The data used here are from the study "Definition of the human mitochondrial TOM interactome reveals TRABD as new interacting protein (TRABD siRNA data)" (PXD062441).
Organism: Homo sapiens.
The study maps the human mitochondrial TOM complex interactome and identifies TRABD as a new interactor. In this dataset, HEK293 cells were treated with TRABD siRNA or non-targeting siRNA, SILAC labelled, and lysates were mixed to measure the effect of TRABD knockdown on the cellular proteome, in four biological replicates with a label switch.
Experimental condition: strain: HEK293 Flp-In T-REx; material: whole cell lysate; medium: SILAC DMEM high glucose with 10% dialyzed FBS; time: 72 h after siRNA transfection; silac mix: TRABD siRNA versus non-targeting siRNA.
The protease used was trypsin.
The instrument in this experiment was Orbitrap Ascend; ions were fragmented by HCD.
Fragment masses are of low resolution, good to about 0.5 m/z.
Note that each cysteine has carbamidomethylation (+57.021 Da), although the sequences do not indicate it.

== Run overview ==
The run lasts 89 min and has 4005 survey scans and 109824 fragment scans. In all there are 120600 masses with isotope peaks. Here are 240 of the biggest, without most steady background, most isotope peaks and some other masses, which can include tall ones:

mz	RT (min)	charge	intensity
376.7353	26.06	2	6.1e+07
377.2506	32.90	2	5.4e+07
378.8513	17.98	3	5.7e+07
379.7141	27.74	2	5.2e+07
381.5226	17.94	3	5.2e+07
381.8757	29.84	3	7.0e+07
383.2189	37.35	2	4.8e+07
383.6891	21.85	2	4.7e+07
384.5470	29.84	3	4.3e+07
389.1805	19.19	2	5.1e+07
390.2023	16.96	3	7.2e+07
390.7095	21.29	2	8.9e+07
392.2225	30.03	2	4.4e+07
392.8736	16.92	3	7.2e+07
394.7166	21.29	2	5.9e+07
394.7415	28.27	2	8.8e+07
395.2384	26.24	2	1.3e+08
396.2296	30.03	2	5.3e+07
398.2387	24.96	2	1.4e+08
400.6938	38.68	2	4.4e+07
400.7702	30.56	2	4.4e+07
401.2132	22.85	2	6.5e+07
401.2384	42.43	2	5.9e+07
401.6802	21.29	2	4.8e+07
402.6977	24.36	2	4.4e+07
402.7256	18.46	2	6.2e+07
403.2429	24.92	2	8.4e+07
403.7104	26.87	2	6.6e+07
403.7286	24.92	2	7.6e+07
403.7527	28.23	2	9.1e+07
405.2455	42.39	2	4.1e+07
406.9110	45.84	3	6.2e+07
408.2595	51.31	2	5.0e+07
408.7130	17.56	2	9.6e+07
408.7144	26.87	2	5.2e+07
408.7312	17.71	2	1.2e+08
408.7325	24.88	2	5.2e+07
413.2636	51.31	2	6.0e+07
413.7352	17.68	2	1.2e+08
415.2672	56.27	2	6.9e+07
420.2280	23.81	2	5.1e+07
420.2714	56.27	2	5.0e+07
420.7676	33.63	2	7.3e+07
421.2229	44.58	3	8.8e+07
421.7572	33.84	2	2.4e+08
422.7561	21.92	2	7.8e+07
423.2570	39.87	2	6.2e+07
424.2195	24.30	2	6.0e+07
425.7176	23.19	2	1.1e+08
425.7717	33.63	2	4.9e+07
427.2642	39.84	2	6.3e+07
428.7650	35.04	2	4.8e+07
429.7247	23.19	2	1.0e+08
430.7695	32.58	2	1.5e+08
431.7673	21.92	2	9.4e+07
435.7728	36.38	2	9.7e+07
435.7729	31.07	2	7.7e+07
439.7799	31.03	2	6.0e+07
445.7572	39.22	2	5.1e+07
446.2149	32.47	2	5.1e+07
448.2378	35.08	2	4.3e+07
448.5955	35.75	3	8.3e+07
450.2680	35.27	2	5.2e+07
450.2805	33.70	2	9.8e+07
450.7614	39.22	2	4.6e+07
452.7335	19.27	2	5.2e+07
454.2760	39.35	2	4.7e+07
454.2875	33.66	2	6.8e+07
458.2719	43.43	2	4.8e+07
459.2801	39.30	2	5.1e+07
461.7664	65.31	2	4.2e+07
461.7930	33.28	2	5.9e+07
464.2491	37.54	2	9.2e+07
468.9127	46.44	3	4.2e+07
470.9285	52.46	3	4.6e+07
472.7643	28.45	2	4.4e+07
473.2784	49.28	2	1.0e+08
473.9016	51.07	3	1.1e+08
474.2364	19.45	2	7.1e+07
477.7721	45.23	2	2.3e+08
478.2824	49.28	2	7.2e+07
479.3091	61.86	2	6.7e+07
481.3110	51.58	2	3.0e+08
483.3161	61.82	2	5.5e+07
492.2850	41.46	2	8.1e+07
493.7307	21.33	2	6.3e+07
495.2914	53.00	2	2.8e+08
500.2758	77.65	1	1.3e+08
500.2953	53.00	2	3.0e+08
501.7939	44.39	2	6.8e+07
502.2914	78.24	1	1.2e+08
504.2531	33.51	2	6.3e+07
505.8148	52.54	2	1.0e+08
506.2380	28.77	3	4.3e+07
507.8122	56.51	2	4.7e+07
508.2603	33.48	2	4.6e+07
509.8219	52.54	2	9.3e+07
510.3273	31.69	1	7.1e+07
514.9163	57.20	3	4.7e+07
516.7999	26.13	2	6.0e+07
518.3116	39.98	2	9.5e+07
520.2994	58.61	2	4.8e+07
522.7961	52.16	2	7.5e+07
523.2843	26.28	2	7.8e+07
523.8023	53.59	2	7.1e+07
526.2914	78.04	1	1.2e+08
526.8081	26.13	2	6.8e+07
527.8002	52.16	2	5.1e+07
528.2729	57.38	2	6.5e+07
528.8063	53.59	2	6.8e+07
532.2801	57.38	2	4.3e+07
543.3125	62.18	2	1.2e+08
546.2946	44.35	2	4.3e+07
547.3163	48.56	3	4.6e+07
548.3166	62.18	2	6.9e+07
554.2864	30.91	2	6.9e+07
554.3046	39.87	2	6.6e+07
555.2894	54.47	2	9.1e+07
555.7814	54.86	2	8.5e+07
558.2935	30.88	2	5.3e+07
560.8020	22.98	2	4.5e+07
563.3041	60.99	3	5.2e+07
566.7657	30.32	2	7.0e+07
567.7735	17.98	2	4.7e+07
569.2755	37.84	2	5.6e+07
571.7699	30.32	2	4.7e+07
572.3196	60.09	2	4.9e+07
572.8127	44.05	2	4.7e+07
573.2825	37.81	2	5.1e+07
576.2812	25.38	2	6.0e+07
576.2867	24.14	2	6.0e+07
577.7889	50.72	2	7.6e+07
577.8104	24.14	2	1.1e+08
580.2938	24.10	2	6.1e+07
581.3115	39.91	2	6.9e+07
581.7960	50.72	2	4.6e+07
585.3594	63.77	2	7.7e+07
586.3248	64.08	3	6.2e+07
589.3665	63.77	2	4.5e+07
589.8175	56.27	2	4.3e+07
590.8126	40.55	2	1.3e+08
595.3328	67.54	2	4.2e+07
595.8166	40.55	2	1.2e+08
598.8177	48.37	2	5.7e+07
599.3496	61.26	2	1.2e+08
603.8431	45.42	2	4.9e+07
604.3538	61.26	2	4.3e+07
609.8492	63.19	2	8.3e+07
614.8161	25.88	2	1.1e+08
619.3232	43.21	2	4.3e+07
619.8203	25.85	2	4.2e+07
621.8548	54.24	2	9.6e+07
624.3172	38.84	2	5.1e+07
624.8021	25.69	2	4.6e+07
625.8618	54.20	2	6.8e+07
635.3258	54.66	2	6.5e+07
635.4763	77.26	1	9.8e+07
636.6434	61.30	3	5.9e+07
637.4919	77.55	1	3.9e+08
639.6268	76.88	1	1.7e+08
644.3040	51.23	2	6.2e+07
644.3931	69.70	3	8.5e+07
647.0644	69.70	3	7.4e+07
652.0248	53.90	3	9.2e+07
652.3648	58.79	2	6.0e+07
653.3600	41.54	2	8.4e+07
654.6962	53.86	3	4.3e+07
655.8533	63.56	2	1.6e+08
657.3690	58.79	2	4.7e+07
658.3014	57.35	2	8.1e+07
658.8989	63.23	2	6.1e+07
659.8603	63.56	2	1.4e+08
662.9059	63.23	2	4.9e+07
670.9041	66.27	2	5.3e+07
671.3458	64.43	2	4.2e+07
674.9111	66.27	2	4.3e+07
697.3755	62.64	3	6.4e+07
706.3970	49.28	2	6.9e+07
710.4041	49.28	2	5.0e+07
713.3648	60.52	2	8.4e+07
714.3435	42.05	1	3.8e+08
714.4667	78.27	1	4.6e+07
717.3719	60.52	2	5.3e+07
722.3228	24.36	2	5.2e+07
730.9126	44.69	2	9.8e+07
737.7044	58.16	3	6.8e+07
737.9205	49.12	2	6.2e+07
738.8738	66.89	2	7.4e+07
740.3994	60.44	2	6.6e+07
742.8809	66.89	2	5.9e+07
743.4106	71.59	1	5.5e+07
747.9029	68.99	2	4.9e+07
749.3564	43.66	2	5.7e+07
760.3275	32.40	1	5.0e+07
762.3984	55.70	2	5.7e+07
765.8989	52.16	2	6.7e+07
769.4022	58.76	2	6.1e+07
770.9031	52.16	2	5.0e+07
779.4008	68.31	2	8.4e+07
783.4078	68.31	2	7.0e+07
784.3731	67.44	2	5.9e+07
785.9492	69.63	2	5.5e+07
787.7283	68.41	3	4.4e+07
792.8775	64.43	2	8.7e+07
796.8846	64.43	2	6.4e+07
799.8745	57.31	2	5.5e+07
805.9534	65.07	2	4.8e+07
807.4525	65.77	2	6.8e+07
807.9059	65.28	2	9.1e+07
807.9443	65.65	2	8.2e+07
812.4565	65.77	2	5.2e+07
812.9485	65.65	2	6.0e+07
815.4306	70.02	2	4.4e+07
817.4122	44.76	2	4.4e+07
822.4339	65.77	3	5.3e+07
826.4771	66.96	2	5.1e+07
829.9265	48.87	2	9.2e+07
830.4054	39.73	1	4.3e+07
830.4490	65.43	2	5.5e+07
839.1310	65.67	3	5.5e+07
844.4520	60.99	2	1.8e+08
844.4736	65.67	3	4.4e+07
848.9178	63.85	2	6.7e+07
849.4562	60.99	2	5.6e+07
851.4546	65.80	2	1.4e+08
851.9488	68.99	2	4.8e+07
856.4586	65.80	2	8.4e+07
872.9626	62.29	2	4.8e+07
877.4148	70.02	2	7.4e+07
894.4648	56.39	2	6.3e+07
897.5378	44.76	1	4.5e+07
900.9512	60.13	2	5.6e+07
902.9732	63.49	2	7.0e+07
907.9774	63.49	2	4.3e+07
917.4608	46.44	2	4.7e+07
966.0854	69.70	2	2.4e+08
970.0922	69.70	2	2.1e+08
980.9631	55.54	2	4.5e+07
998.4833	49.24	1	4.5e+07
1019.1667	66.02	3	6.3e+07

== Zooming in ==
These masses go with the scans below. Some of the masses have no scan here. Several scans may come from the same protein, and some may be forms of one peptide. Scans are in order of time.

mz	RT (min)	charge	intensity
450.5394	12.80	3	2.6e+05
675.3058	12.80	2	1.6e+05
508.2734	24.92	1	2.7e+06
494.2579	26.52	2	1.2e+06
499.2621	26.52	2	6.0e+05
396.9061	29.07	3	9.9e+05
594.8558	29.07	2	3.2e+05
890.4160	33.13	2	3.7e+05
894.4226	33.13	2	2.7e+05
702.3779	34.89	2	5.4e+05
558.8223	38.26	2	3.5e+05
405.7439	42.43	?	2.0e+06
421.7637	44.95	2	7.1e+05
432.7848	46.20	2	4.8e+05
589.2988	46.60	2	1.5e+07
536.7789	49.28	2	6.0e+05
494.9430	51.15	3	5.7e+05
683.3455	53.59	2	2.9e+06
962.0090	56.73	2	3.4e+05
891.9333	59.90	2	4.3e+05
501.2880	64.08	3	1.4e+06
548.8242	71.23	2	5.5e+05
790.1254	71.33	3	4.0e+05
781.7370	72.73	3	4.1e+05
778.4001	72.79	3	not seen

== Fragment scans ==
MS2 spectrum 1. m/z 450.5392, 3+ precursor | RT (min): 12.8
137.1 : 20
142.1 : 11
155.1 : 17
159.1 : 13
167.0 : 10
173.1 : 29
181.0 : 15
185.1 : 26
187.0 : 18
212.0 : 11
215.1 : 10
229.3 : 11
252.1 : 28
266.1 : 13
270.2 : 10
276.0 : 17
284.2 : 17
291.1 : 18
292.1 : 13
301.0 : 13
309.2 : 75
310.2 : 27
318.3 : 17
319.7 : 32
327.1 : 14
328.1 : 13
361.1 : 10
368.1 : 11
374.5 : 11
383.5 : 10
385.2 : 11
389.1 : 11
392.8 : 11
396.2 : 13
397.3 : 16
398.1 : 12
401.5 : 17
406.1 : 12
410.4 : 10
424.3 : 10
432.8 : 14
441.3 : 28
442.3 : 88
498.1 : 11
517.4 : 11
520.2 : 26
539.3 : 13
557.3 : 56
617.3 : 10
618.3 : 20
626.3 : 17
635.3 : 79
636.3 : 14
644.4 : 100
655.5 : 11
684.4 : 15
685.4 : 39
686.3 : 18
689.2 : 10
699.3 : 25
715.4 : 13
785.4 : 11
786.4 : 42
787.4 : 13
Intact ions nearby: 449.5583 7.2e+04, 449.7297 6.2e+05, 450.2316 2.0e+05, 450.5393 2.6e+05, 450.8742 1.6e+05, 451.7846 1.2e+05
Interpreted peaks:
- 155.1: b3^2
- 185.1: y1
- 252.1: b2
- 284.2: y2
- 291.1: b3-18
- 309.2: b3
- 318.3: b6^2
- 385.2: y3
- 397.3: b8^2
- 406.1: b4
- 424.3: y4-18
- 442.3: y4
- 520.2: b5
- 539.3: y5-18
- 557.3: y5
- 635.3: b6
- 636.3: b6 M+1
- 644.4: y6
- 715.4: y7
Sequence: HNGPNDASDGTVR(+10.01) (confidence 0.99)
Source protein: Heterogeneous nuclear ribonucleoprotein H3 (HNRNPH3, P31942)

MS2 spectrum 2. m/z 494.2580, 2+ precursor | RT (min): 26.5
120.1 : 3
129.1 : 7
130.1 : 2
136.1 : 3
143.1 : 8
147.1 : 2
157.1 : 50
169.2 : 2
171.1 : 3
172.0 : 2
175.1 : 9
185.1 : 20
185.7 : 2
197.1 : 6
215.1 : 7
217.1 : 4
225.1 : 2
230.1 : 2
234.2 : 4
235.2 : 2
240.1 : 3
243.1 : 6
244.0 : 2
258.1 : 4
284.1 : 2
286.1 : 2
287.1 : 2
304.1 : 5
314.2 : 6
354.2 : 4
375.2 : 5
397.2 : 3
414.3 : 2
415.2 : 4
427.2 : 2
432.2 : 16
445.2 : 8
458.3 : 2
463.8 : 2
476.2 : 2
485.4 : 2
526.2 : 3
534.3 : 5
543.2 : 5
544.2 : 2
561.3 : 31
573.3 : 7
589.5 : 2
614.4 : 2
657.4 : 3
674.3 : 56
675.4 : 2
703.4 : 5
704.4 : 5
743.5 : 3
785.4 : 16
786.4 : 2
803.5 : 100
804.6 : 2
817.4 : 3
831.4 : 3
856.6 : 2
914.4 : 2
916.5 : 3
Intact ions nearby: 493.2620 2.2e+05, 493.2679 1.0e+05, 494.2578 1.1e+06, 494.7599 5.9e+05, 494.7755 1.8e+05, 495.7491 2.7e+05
Interpreted peaks:
- 157.1: a2
- 175.1: y1
- 185.1: b2
- 287.1: y2-17
- 304.1: y2
- 314.2: b3
- 414.3: y3-18
- 415.2: y3-17
- 427.2: b4
- 432.2: y3
- 485.4: parent-18^2
- 543.2: y4-18
- 561.3: y4
- 674.3: y5
- 675.4: y5 M+1
- 785.4: y6-18 or a7
- 803.5: y6
- 804.6: y6 M+1
- 916.5: y7
Sequence: ALELEQER (confidence 0.99)
Source protein: Moesin (MSN, P26038)

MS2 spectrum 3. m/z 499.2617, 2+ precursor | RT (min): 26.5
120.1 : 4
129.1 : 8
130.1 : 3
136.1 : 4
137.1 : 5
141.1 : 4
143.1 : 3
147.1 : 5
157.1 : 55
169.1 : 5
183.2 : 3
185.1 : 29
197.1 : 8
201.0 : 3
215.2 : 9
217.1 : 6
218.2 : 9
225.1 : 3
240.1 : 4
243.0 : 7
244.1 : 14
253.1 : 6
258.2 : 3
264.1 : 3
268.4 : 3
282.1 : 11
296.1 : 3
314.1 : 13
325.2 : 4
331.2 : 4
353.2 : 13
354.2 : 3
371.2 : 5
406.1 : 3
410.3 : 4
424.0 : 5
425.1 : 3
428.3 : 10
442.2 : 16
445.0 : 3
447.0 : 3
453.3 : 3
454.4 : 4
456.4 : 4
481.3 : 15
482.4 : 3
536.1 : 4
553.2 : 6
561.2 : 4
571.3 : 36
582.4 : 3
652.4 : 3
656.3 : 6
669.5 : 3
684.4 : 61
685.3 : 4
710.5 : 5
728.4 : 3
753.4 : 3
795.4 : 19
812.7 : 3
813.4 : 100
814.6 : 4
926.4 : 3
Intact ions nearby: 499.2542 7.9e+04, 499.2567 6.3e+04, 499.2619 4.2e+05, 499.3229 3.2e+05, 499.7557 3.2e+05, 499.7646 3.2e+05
Against scan 2, this peptide measures about 10.01 Da heavier. Moved by the same mass: scan 2's y3 to 442.2, y4 to 571.3, y5 to 684.4, y6 to 813.4, y7 to 926.4.
Interpreted peaks:
- 157.1: a2
- 185.1: y1 or b2
- 314.1: y2 or b3
- 442.2: y3
- 553.2: y4-18
- 571.3: y4
- 684.4: y5
- 685.3: y5 M+1
- 795.4: b7-18 or y6-18
- 813.4: y6
- 814.6: y6 M+1
- 926.4: y7
Sequence: ALELEQER(+10.01) (confidence 0.99)
Source protein: Moesin (MSN, P26038)

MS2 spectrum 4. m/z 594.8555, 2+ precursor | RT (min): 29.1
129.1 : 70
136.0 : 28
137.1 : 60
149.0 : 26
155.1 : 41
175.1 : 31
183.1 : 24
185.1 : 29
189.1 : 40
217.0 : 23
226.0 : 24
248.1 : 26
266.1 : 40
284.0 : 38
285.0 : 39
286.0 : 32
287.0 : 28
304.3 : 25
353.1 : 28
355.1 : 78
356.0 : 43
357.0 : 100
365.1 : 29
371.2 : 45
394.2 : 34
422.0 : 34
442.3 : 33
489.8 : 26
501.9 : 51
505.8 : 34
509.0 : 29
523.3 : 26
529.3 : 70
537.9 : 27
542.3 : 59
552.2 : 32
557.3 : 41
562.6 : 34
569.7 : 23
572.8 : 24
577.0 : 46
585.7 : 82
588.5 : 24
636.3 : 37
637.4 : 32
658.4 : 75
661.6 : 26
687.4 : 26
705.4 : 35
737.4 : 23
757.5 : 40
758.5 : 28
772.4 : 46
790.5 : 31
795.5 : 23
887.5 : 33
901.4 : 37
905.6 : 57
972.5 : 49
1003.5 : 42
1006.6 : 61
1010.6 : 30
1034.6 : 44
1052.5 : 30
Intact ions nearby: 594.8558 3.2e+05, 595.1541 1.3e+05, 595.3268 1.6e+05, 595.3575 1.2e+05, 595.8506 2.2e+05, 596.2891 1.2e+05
Interpreted peaks:
- 137.1: y1-18
- 155.1: y1
- 284.0: y2
- 353.1: y3-18 or b6^2
- 371.2: y3
- 394.2: b3
- 585.7: parent-18^2
- 687.4: b6-18
- 705.4: b6
- 795.5: y7
- 905.6: b8
- 1034.6: b9
Sequence: LNR(+10.01)PLTLSEK(+8.01) (confidence 0.99)
Source protein: Aconitate hydratase, mitochondrial (ACO2, Q99798)

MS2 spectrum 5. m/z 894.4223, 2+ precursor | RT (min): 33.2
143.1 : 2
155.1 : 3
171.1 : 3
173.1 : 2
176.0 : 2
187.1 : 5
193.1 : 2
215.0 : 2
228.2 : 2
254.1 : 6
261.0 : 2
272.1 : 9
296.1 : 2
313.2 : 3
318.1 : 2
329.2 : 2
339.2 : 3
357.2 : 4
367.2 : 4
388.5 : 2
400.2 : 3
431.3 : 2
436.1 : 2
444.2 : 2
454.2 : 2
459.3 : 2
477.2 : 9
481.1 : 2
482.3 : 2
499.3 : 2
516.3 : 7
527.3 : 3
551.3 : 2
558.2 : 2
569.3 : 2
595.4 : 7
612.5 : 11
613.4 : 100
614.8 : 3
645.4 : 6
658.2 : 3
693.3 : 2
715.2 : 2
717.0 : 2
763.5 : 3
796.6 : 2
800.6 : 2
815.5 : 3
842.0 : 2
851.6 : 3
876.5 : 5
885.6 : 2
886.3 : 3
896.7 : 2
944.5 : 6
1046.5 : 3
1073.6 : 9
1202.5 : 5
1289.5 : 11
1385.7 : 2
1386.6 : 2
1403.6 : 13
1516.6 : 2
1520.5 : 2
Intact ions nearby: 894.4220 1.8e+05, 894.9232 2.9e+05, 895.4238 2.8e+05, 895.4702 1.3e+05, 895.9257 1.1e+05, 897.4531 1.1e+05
Interpreted peaks:
- 143.1: a2
- 155.1: y1
- 171.1: b2
- 254.1: b3-18
- 272.1: b3
- 318.1: y2
- 357.2: a4
- 367.2: b4-18
- 482.3: b5-17
- 516.3: y4
- 569.3: b6-17
- 595.4: y5-18
- 613.4: y5
- 645.4: y11^2
- 815.5: y7
- 885.6: parent-18^2
- 944.5: y8
- 1073.6: y9
- 1202.5: y10
- 1289.5: y11
- 1385.7: y12-18
- 1386.6: y12-17
- 1403.6: y12
- 1516.6: y13
Sequence: VATLNSEEESDPPTYK(+8.01) (confidence 0.99)
Source protein: Vigilin (HDLBP, Q00341)

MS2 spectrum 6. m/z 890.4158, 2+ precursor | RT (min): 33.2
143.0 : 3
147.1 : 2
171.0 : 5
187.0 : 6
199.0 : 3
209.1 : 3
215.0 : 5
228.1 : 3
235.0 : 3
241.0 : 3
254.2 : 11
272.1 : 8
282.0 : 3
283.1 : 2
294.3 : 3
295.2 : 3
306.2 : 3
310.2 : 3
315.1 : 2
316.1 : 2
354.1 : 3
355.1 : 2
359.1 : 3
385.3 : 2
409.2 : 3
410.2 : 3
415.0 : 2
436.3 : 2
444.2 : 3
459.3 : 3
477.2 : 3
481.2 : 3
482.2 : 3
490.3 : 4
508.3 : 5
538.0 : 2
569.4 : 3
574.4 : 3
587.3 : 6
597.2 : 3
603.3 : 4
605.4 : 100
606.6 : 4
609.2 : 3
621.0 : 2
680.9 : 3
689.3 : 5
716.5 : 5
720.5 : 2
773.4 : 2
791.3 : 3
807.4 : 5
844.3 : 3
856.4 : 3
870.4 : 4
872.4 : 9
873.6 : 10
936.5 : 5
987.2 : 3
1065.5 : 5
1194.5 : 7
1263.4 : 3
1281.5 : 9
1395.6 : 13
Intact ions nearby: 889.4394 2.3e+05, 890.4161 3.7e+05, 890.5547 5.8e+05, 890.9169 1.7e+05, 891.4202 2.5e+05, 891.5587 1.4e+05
Against scan 5, the neutral mass is about 8.01 Da lighter. The peaks in common include that scan's b2 and b3. Moved by the same mass: scan 5's y1 to 147.1, y2 to 310.2, y4 to 508.3, y5 to 605.4, y7 to 807.4.
Interpreted peaks:
- 143.0: a2
- 147.1: y1
- 171.0: b2
- 254.2: b3-18
- 272.1: b3
- 310.2: y2
- 385.3: b4
- 481.2: b5-18
- 482.2: b5-17
- 490.3: y4-18
- 508.3: y4
- 569.4: b6-17
- 587.3: y5-18
- 605.4: y5
- 606.6: y5 M+1
- 807.4: y7
- 844.3: b8
- 936.5: y8
- 1065.5: y9
- 1194.5: y10
- 1281.5: y11
- 1395.6: y12
Sequence: VATLNSEEESDPPTYK (confidence 0.99)
Source protein: Vigilin (HDLBP, Q00341)

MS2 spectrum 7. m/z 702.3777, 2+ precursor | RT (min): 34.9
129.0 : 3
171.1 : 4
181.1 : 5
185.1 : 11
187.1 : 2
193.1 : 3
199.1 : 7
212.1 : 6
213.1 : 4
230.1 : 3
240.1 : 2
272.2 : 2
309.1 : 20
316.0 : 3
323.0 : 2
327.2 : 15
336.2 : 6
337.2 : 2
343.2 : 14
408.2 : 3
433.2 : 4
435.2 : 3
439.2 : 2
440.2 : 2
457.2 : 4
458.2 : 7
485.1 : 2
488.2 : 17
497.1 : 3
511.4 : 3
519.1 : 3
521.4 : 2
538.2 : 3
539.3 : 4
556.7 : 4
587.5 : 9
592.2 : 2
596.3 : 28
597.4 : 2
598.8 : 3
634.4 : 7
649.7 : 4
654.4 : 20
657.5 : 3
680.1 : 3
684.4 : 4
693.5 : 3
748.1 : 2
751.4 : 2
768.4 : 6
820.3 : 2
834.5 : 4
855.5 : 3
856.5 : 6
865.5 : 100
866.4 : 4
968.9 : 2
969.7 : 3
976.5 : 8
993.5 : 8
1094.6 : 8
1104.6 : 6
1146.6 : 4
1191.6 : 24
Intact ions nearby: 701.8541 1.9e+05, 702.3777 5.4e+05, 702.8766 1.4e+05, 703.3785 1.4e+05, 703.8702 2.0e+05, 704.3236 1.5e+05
Interpreted peaks:
- 185.1: y1
- 272.2: y2
- 343.2: y3
- 433.2: y8^2
- 458.2: y4
- 488.2: y9-18^2
- 511.4: a5
- 521.4: b5-18
- 587.5: y11-18^2
- 596.3: y11^2
- 654.4: y6
- 693.5: parent-18^2
- 751.4: y7-17
- 768.4: y7
- 865.5: y8
- 866.4: y8 M+1
- 976.5: y9-17
- 993.5: y9
- 1094.6: y10
- 1191.6: y11
Sequence: VLPTQPNPVDASR(+10.01) (confidence 0.99)
Source protein: ER membrane protein complex subunit 1 (EMC1, Q8N766)

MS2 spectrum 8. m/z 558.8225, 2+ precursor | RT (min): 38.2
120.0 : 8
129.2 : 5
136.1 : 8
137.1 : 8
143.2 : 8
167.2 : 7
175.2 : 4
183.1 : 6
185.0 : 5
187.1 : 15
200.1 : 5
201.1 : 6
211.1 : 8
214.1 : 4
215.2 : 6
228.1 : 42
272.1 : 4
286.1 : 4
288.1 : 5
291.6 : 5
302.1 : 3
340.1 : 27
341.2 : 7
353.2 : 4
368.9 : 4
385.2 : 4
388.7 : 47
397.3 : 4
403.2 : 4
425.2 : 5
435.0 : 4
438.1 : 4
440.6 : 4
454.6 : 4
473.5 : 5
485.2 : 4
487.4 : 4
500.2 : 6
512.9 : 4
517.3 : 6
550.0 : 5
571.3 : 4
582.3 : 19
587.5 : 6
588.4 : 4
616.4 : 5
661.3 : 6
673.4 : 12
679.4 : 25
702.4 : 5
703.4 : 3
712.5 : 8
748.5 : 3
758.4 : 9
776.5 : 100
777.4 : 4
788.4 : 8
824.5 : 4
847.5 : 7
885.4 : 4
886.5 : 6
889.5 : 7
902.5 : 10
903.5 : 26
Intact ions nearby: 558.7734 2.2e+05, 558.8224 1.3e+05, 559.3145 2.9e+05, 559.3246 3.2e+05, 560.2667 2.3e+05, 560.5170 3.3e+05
Interpreted peaks:
- 167.2: y1-18
- 200.1: a2
- 211.1: b2-17
- 228.1: b2
- 340.1: y6^2
- 388.7: y7^2
- 485.2: y4
- 517.3: b5-18
- 582.3: y5
- 661.3: y6-18
- 679.4: y6
- 702.4: b7-17
- 758.4: y7-18
- 776.5: y7
- 777.4: y7 M+1
- 889.5: y8
Sequence: INIPPPSVNR(+10.01) (confidence 0.99)
Source protein: Vigilin (HDLBP, Q00341)

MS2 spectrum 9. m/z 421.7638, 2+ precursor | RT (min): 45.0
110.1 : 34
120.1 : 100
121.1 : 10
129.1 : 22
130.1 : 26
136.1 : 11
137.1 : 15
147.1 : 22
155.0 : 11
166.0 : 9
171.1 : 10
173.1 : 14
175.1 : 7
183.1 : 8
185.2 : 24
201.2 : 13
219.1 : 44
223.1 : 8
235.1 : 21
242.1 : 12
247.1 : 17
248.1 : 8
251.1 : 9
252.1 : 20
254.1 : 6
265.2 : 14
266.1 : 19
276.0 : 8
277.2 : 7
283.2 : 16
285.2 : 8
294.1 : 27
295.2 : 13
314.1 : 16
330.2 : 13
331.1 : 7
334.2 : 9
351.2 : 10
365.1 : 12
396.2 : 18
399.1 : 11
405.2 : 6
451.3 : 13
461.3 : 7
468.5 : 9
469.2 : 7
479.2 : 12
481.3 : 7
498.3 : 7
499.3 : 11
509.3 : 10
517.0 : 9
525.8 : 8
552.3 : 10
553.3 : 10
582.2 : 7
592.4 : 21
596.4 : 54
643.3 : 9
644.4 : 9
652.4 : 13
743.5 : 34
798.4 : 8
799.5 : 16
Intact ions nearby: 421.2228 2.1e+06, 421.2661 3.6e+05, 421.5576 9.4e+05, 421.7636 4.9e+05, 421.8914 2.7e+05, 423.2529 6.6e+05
Interpreted peaks:
- 120.1: Imm-F
- 137.1: y1-18
- 155.0: y1
- 219.1: a2
- 247.1: b2
- 265.2: y2-18
- 283.2: y2
- 334.2: b3
- 396.2: y3
- 509.3: y4
- 596.4: y5
- 743.5: y6
Sequence: VFSLLQK(+8.01) (confidence 0.99)
Source protein: HEAT repeat-containing protein 1 (HEATR1, Q9H583)

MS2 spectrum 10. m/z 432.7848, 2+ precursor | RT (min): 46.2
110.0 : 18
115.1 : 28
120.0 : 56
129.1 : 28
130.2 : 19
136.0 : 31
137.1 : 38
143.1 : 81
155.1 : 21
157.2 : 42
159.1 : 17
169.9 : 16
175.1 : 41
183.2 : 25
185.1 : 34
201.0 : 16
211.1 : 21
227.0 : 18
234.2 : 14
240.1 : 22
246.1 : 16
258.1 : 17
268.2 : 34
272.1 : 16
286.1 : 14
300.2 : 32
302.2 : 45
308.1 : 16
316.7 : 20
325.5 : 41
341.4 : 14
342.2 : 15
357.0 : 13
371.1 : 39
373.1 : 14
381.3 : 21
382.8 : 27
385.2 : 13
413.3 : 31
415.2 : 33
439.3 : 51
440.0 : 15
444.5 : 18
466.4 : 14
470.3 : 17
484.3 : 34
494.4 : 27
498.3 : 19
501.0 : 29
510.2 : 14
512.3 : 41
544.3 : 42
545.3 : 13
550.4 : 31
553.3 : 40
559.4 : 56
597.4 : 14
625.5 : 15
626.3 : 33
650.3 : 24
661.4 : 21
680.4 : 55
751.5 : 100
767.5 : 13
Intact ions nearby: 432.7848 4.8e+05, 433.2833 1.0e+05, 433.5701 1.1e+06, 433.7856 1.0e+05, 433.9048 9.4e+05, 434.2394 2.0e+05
Interpreted peaks:
- 137.1: y1-18
- 155.1: y1
- 157.2: a2
- 185.1: b2
- 268.2: y2
- 371.1: b4
- 381.3: y3
- 484.3: b5
- 494.4: y4
- 597.4: b6
- 680.4: y6
- 751.5: y7
Sequence: IAADILIK(+8.01) (confidence 0.99)
Source protein: HEAT repeat-containing protein 1 (HEATR1, Q9H583)

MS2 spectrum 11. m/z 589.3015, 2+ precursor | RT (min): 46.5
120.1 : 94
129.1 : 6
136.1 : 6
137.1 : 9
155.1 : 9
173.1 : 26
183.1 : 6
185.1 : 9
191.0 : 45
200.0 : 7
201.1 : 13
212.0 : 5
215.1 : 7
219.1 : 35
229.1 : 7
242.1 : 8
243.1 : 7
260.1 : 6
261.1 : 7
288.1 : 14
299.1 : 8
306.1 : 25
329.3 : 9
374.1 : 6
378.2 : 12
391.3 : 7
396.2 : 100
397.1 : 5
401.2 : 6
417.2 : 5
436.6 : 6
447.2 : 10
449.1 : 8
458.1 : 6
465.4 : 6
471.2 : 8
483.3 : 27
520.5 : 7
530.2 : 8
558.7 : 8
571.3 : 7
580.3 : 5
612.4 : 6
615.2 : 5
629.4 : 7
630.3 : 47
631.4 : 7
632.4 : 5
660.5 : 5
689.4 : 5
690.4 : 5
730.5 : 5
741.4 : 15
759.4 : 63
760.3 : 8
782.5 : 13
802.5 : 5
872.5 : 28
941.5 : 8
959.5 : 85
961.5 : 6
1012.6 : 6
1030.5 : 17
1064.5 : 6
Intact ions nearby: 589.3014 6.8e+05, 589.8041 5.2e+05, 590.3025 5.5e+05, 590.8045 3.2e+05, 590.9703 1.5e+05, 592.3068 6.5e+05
Interpreted peaks:
- 137.1: y1-18
- 155.1: y1
- 191.0: a2
- 201.1: b2-18
- 219.1: b2
- 242.1: y2
- 288.1: b3-18
- 299.1: y3
- 306.1: b3
- 378.2: y4-18
- 391.3: a4
- 396.2: y4
- 397.1: y4 M+1
- 401.2: b4-18
- 471.2: y9-18^2
- 483.3: y5
- 530.2: b5-18
- 580.3: parent-18^2
- 612.4: y6-18
- 630.3: y6
- 631.4: y6 M+1
- 741.4: y7-18
- 759.4: y7
- 760.3: y7 M+1
- 782.5: b7
- 872.5: y8
- 941.5: y9-18
- 959.5: y9
- 1030.5: y10
Sequence: FASLEFSPGSK(+8.01) (confidence 0.99)
Source protein: ER membrane protein complex subunit 1 (EMC1, Q8N766)

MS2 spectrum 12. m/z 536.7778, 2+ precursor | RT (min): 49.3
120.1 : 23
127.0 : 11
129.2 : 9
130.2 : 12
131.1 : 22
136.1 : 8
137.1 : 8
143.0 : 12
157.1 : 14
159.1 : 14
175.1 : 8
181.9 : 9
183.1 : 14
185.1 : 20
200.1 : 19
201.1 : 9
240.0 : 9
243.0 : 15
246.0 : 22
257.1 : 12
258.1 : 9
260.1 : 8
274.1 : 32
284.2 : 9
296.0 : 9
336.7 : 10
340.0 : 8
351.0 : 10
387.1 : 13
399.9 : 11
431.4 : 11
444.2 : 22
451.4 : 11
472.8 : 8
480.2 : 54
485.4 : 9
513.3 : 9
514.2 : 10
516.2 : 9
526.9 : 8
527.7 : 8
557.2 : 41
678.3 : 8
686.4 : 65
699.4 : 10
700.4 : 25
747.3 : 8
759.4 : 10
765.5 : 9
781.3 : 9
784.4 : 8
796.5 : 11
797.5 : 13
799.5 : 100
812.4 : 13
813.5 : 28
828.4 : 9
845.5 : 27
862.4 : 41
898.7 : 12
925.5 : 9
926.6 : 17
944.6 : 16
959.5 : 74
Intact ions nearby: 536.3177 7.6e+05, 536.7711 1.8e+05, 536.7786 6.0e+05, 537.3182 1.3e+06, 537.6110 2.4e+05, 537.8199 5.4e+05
Interpreted peaks:
- 185.1: y1
- 246.0: a2
- 274.1: b2
- 387.1: b3
- 444.2: y3
- 480.2: y7^2
- 516.2: b4
- 557.2: y4
- 686.4: y5
- 781.3: y6-18
- 799.5: y6
- 959.5: y7
Sequence: ICLEIMQR(+10.01) (confidence 0.99)
Source protein: Vigilin (HDLBP, Q00341)

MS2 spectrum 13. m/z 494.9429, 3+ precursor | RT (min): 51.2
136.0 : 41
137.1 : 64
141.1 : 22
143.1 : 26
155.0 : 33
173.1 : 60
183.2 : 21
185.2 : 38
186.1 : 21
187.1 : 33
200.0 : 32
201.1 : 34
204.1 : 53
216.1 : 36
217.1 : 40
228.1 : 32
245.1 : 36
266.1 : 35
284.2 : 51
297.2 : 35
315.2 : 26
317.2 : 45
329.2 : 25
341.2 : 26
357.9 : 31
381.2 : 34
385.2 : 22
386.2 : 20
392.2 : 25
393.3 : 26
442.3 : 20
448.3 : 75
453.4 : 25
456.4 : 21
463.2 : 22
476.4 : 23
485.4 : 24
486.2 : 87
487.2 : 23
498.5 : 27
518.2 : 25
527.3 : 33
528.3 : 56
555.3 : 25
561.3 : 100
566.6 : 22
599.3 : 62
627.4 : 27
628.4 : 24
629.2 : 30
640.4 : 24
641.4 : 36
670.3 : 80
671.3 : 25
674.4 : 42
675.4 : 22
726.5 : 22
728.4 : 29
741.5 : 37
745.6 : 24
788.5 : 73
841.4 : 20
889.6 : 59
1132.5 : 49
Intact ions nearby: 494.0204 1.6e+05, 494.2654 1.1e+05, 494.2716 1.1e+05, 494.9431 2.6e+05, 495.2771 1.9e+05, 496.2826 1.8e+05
Interpreted peaks:
- 137.1: y1-18
- 155.0: y1
- 187.1: a2
- 284.2: y2
- 448.3: b4
- 486.2: y4
- 487.2: y4 M+1
- 518.2: y9^2
- 599.3: y5
- 670.3: y6
- 671.3: y6 M+1
- 741.5: y7
- 1132.5: y10
Sequence: ITK(+8.01)PFFAAISDEK(+8.01) (confidence 0.99)
Source protein: HEAT repeat-containing protein 1 (HEATR1, Q9H583)

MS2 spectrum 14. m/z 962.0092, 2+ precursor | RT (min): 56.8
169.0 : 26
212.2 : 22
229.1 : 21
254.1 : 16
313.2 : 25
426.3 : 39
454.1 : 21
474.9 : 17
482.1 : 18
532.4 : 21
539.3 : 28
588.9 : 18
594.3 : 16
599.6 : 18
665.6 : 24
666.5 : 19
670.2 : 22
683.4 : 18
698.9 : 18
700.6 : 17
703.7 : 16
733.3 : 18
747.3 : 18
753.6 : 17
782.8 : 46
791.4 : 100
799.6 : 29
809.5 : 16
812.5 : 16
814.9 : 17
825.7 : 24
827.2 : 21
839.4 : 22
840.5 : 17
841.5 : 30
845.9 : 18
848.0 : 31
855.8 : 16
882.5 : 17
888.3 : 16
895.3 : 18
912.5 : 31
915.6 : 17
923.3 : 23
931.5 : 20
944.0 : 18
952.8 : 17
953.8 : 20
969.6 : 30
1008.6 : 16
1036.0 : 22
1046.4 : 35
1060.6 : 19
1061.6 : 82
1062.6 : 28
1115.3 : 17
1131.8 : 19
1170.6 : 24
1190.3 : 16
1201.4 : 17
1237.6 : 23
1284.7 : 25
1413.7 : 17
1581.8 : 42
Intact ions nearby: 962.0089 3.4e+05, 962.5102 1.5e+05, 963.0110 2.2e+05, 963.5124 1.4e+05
Interpreted peaks:
- 212.2: y2
- 229.1: b2
- 313.2: y3
- 426.3: y4
- 539.3: y5
- 753.6: y7
- 791.4: y15^2
- 812.5: a8
- 848.0: y16^2
- 882.5: y8
- 952.8: parent-18^2
- 969.6: y9
- 1170.6: y11
- 1284.7: y12
- 1413.7: y13
- 1581.8: y15
Sequence: IDLPAENSNSETIIITGK(+8.01) (confidence 0.99)
Source protein: Vigilin (HDLBP, Q00341)

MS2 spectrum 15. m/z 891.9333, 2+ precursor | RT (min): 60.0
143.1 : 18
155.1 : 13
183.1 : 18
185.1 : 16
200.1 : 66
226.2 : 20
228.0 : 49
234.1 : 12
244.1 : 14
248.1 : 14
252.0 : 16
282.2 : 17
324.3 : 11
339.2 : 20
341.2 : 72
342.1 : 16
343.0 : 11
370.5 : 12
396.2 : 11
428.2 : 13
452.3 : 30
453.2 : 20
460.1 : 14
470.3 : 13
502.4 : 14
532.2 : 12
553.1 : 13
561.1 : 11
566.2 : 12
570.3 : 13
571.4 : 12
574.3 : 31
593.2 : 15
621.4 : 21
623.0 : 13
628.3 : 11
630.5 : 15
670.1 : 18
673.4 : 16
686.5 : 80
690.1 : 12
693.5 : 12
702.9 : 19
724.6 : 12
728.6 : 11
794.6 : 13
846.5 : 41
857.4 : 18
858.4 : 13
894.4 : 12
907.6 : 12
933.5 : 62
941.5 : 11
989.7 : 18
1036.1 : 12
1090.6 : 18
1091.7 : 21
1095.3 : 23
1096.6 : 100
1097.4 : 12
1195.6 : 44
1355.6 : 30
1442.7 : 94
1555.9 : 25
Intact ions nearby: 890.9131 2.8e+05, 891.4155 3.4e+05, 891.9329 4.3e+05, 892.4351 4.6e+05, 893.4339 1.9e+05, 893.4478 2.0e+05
Interpreted peaks:
- 155.1: y1
- 200.1: a2
- 226.2: y2
- 228.0: b2
- 324.3: b3-17
- 339.2: y3
- 341.2: b3
- 428.2: b4
- 502.4: y4
- 570.3: b5-18
- 686.5: y6
- 846.5: y7
- 933.5: y8
- 1096.6: y9
- 1195.6: y10
- 1355.6: y11
- 1442.7: y12
- 1555.9: y13
Sequence: NLLSCVYSCPSYIAK(+8.01) (confidence 0.99)
Source protein: HEAT repeat-containing protein 1 (HEATR1, Q9H583)

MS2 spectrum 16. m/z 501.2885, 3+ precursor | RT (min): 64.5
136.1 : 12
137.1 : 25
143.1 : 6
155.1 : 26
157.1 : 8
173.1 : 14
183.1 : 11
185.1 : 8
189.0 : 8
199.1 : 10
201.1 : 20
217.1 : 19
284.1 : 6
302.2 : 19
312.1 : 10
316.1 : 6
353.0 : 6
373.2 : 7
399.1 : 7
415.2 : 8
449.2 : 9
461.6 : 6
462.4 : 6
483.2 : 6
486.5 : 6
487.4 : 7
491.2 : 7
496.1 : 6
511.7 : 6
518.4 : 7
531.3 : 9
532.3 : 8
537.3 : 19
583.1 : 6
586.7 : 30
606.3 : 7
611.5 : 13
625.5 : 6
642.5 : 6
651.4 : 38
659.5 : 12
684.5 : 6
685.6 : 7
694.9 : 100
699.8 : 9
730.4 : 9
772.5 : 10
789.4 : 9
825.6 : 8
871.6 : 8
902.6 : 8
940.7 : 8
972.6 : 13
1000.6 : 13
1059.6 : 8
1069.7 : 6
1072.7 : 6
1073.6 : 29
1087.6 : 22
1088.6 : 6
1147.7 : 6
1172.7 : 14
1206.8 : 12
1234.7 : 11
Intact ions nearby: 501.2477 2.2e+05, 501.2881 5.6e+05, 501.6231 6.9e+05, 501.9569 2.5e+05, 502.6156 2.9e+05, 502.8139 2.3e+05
Interpreted peaks:
- 137.1: y1-18
- 155.1: y1
- 173.1: a2
- 183.1: b2-18
- 201.1: b2
- 284.1: y2-18
- 302.2: y2
- 312.1: b3-18
- 449.2: y3
- 518.4: b9-18^2
- 537.3: y8^2
- 586.7: y9^2
- 651.4: y10^2
- 659.5: y5
- 694.9: y11^2
- 825.6: y6
- 972.6: y7
- 1073.6: y8
- 1172.7: y9
Sequence: LSEVTFR(+10.01)PLFFK(+8.01) (confidence 0.99)
Source protein: HEAT repeat-containing protein 1 (HEATR1, Q9H583)

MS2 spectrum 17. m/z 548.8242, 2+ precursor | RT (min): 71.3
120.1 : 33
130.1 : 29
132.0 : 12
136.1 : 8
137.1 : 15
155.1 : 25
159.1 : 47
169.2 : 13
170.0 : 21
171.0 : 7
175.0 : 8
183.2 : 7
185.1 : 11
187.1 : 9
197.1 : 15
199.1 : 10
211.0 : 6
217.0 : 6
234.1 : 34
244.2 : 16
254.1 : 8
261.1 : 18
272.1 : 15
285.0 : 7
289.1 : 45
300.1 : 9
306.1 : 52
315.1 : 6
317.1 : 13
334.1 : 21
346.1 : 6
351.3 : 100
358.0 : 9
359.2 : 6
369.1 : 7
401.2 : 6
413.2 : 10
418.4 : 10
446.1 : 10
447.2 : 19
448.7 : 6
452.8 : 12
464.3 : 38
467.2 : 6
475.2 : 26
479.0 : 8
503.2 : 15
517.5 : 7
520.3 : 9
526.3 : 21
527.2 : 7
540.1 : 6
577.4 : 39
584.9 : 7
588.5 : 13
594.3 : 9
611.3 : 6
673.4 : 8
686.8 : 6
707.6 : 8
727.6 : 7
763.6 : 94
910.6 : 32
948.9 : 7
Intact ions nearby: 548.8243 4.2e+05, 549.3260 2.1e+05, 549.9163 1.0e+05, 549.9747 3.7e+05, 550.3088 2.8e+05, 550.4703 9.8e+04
Interpreted peaks:
- 120.1: Imm-F
- 137.1: y1-18
- 155.1: y1
- 254.1: y2
- 289.1: y5^2
- 306.1: a2
- 334.1: b2
- 351.3: y3
- 447.2: y4-17
- 464.3: y4
- 520.3: b3
- 577.4: y5
- 763.6: y6
- 910.6: y7
Sequence: WFWLLPVK(+8.01) (confidence 0.99)
Source protein: HEAT repeat-containing protein 1 (HEATR1, Q9H583)

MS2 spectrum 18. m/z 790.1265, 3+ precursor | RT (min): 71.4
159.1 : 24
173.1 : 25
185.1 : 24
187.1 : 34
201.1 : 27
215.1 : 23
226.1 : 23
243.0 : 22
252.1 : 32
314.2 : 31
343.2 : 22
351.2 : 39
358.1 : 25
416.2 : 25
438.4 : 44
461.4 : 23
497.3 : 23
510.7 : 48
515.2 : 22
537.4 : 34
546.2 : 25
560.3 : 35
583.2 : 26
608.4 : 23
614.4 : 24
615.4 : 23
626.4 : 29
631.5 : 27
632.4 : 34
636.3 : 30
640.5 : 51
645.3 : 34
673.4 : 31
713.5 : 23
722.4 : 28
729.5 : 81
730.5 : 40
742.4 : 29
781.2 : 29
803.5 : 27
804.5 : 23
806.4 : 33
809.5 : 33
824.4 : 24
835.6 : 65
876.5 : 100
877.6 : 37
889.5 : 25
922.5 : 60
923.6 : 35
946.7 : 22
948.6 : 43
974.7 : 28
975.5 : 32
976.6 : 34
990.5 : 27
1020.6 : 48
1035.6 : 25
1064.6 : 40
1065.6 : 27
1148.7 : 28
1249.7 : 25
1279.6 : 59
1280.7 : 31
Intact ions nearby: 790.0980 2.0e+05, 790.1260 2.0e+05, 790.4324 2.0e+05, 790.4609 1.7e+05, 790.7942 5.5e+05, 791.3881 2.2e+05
Interpreted peaks:
- 351.2: y3 or a3
- 438.4: y4
- 461.4: b9^2
- 510.7: b10^2
- 537.4: b5
- 560.3: b11^2
- 608.4: y6
- 632.4: b6-18
- 722.4: y7
- 806.4: b8-18
- 824.4: b8
- 835.6: y8
- 948.6: y9
- 1020.6: b10
- 1148.7: y11
- 1249.7: y12
Sequence: HQLASISSPVVTSLLINLGSPVK(+8.01) (confidence 0.99)
Source protein: HEAT repeat-containing protein 1 (HEATR1, Q9H583)

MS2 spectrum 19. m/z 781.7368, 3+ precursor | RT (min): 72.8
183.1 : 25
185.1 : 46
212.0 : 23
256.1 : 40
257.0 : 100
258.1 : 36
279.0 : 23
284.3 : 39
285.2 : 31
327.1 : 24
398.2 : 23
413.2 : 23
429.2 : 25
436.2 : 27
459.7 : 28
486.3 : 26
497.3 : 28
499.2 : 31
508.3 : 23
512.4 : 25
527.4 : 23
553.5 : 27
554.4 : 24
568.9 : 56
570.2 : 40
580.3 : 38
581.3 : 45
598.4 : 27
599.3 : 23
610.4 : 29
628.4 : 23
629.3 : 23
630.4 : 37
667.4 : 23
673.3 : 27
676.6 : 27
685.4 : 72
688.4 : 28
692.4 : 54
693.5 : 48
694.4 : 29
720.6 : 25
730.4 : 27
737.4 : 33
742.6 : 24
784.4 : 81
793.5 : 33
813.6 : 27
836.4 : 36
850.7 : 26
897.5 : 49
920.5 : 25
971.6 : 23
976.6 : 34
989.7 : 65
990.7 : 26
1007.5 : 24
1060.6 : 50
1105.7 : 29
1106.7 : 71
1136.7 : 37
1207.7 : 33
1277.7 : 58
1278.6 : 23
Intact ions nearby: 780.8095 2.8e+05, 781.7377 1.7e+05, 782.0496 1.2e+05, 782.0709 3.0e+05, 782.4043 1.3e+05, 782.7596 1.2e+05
Interpreted peaks:
- 185.1: y1
- 499.2: y4
- 508.3: b4
- 568.9: b10^2
- 570.2: y5
- 667.4: y6-18
- 685.4: y6
- 692.4: b6
- 784.4: y7
- 897.5: y8
- 971.6: b9-18
- 989.7: b9
- 990.7: b9 M+1
- 1060.6: y9
- 1136.7: b10
- 1207.7: y10
Sequence: QLHELAPSIFFYLVDAEQGR(+10.01) (confidence 0.99)
Source protein: ER membrane protein complex subunit 1 (EMC1, Q8N766)

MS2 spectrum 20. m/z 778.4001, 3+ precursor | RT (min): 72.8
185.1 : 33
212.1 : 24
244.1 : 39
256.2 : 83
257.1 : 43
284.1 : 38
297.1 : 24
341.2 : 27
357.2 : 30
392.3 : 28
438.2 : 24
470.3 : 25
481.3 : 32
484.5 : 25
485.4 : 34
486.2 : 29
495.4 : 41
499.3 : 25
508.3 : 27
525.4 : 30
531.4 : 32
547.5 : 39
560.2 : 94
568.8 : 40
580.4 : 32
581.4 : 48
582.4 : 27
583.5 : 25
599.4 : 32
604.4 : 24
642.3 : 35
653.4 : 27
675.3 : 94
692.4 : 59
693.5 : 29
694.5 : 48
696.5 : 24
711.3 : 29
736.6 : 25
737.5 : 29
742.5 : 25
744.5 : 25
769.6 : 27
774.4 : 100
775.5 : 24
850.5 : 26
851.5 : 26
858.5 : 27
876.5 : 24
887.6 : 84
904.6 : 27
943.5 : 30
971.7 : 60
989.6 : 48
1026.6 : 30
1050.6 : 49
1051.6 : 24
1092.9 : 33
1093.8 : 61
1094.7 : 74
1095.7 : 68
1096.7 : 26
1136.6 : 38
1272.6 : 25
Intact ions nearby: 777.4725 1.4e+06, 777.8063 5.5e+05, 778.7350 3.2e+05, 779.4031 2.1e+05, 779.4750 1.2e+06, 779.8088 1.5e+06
Against scan 19, this peptide measures about 10.01 Da lighter. Shared peaks include scan 19's b4, b6, b9, b10 and b10^2. Shifted by that mass: that scan's y5 to 560.2, y6 to 675.3, y7 to 774.4, y9 to 1050.6.
Interpreted peaks:
- 495.4: b9^2
- 508.3: b4
- 560.2: y5
- 568.8: b10^2
- 599.4: y10^2
- 604.4: b5-17
- 642.3: b11^2
- 675.3: y6
- 692.4: b6
- 693.5: b6 M+1
- 774.4: y7
- 775.5: y7 M+1
- 858.5: b8-18
- 876.5: b8
- 887.6: y8 or b15^2
- 904.6: y16-18^2
- 989.6: b9
- 1050.6: y9
- 1136.6: b10
Sequence: QLHELAPSIFFYLVDAEQGR (confidence 0.99)
Source protein: ER membrane protein complex subunit 1 (EMC1, Q8N766)

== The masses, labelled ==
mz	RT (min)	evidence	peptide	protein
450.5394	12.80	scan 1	HNGPNDASDGTVR(+10.01)	HNRNPH3
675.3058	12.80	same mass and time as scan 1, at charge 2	HNGPNDASDGTVR(+10.01)	HNRNPH3
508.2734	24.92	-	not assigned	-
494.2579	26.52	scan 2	ALELEQER	MSN
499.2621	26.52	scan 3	ALELEQER(+10.01)	MSN
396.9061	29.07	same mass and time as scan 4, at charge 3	LNR(+10.01)PLTLSEK(+8.01)	ACO2
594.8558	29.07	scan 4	LNR(+10.01)PLTLSEK(+8.01)	ACO2
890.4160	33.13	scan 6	VATLNSEEESDPPTYK	HDLBP
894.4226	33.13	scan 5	VATLNSEEESDPPTYK(+8.01)	HDLBP
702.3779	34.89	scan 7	VLPTQPNPVDASR(+10.01)	EMC1
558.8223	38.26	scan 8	INIPPPSVNR(+10.01)	HDLBP
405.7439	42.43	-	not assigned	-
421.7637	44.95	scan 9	VFSLLQK(+8.01)	HEATR1
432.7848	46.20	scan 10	IAADILIK(+8.01)	HEATR1
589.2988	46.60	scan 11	FASLEFSPGSK(+8.01)	EMC1
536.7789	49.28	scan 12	ICLEIMQR(+10.01)	HDLBP
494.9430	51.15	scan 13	ITK(+8.01)PFFAAISDEK(+8.01)	HEATR1
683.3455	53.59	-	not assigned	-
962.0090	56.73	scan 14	IDLPAENSNSETIIITGK(+8.01)	HDLBP
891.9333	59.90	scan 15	NLLSCVYSCPSYIAK(+8.01)	HEATR1
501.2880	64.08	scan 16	LSEVTFR(+10.01)PLFFK(+8.01)	HEATR1
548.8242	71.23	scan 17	WFWLLPVK(+8.01)	HEATR1
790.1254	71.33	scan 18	HQLASISSPVVTSLLINLGSPVK(+8.01)	HEATR1
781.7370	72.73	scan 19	QLHELAPSIFFYLVDAEQGR(+10.01)	EMC1
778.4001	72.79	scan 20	QLHELAPSIFFYLVDAEQGR	EMC1

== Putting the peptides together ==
- Scans 5, 6, 8, 12 and 14: 4 peptides of Vigilin (HDLBP, Q00341). These scans cover residues 26-41, 103-110, 256-265 and 615-632 of its 1268 residues.
- Scans 7, 11, 19 and 20: 3 peptides of ER membrane protein complex subunit 1 (EMC1, Q8N766). These scans cover residues 42-52, 276-288 and 661-680 of its 993 residues.
- Scans 9, 10, 13, 15, 16, 17 and 18: 7 peptides of HEAT repeat-containing protein 1 (HEATR1, Q9H583). These scans cover residues 160-167, 578-585, 729-735, 910-932, 1002-1016, 1110-1122 and 1907-1918 of its 2144 residues.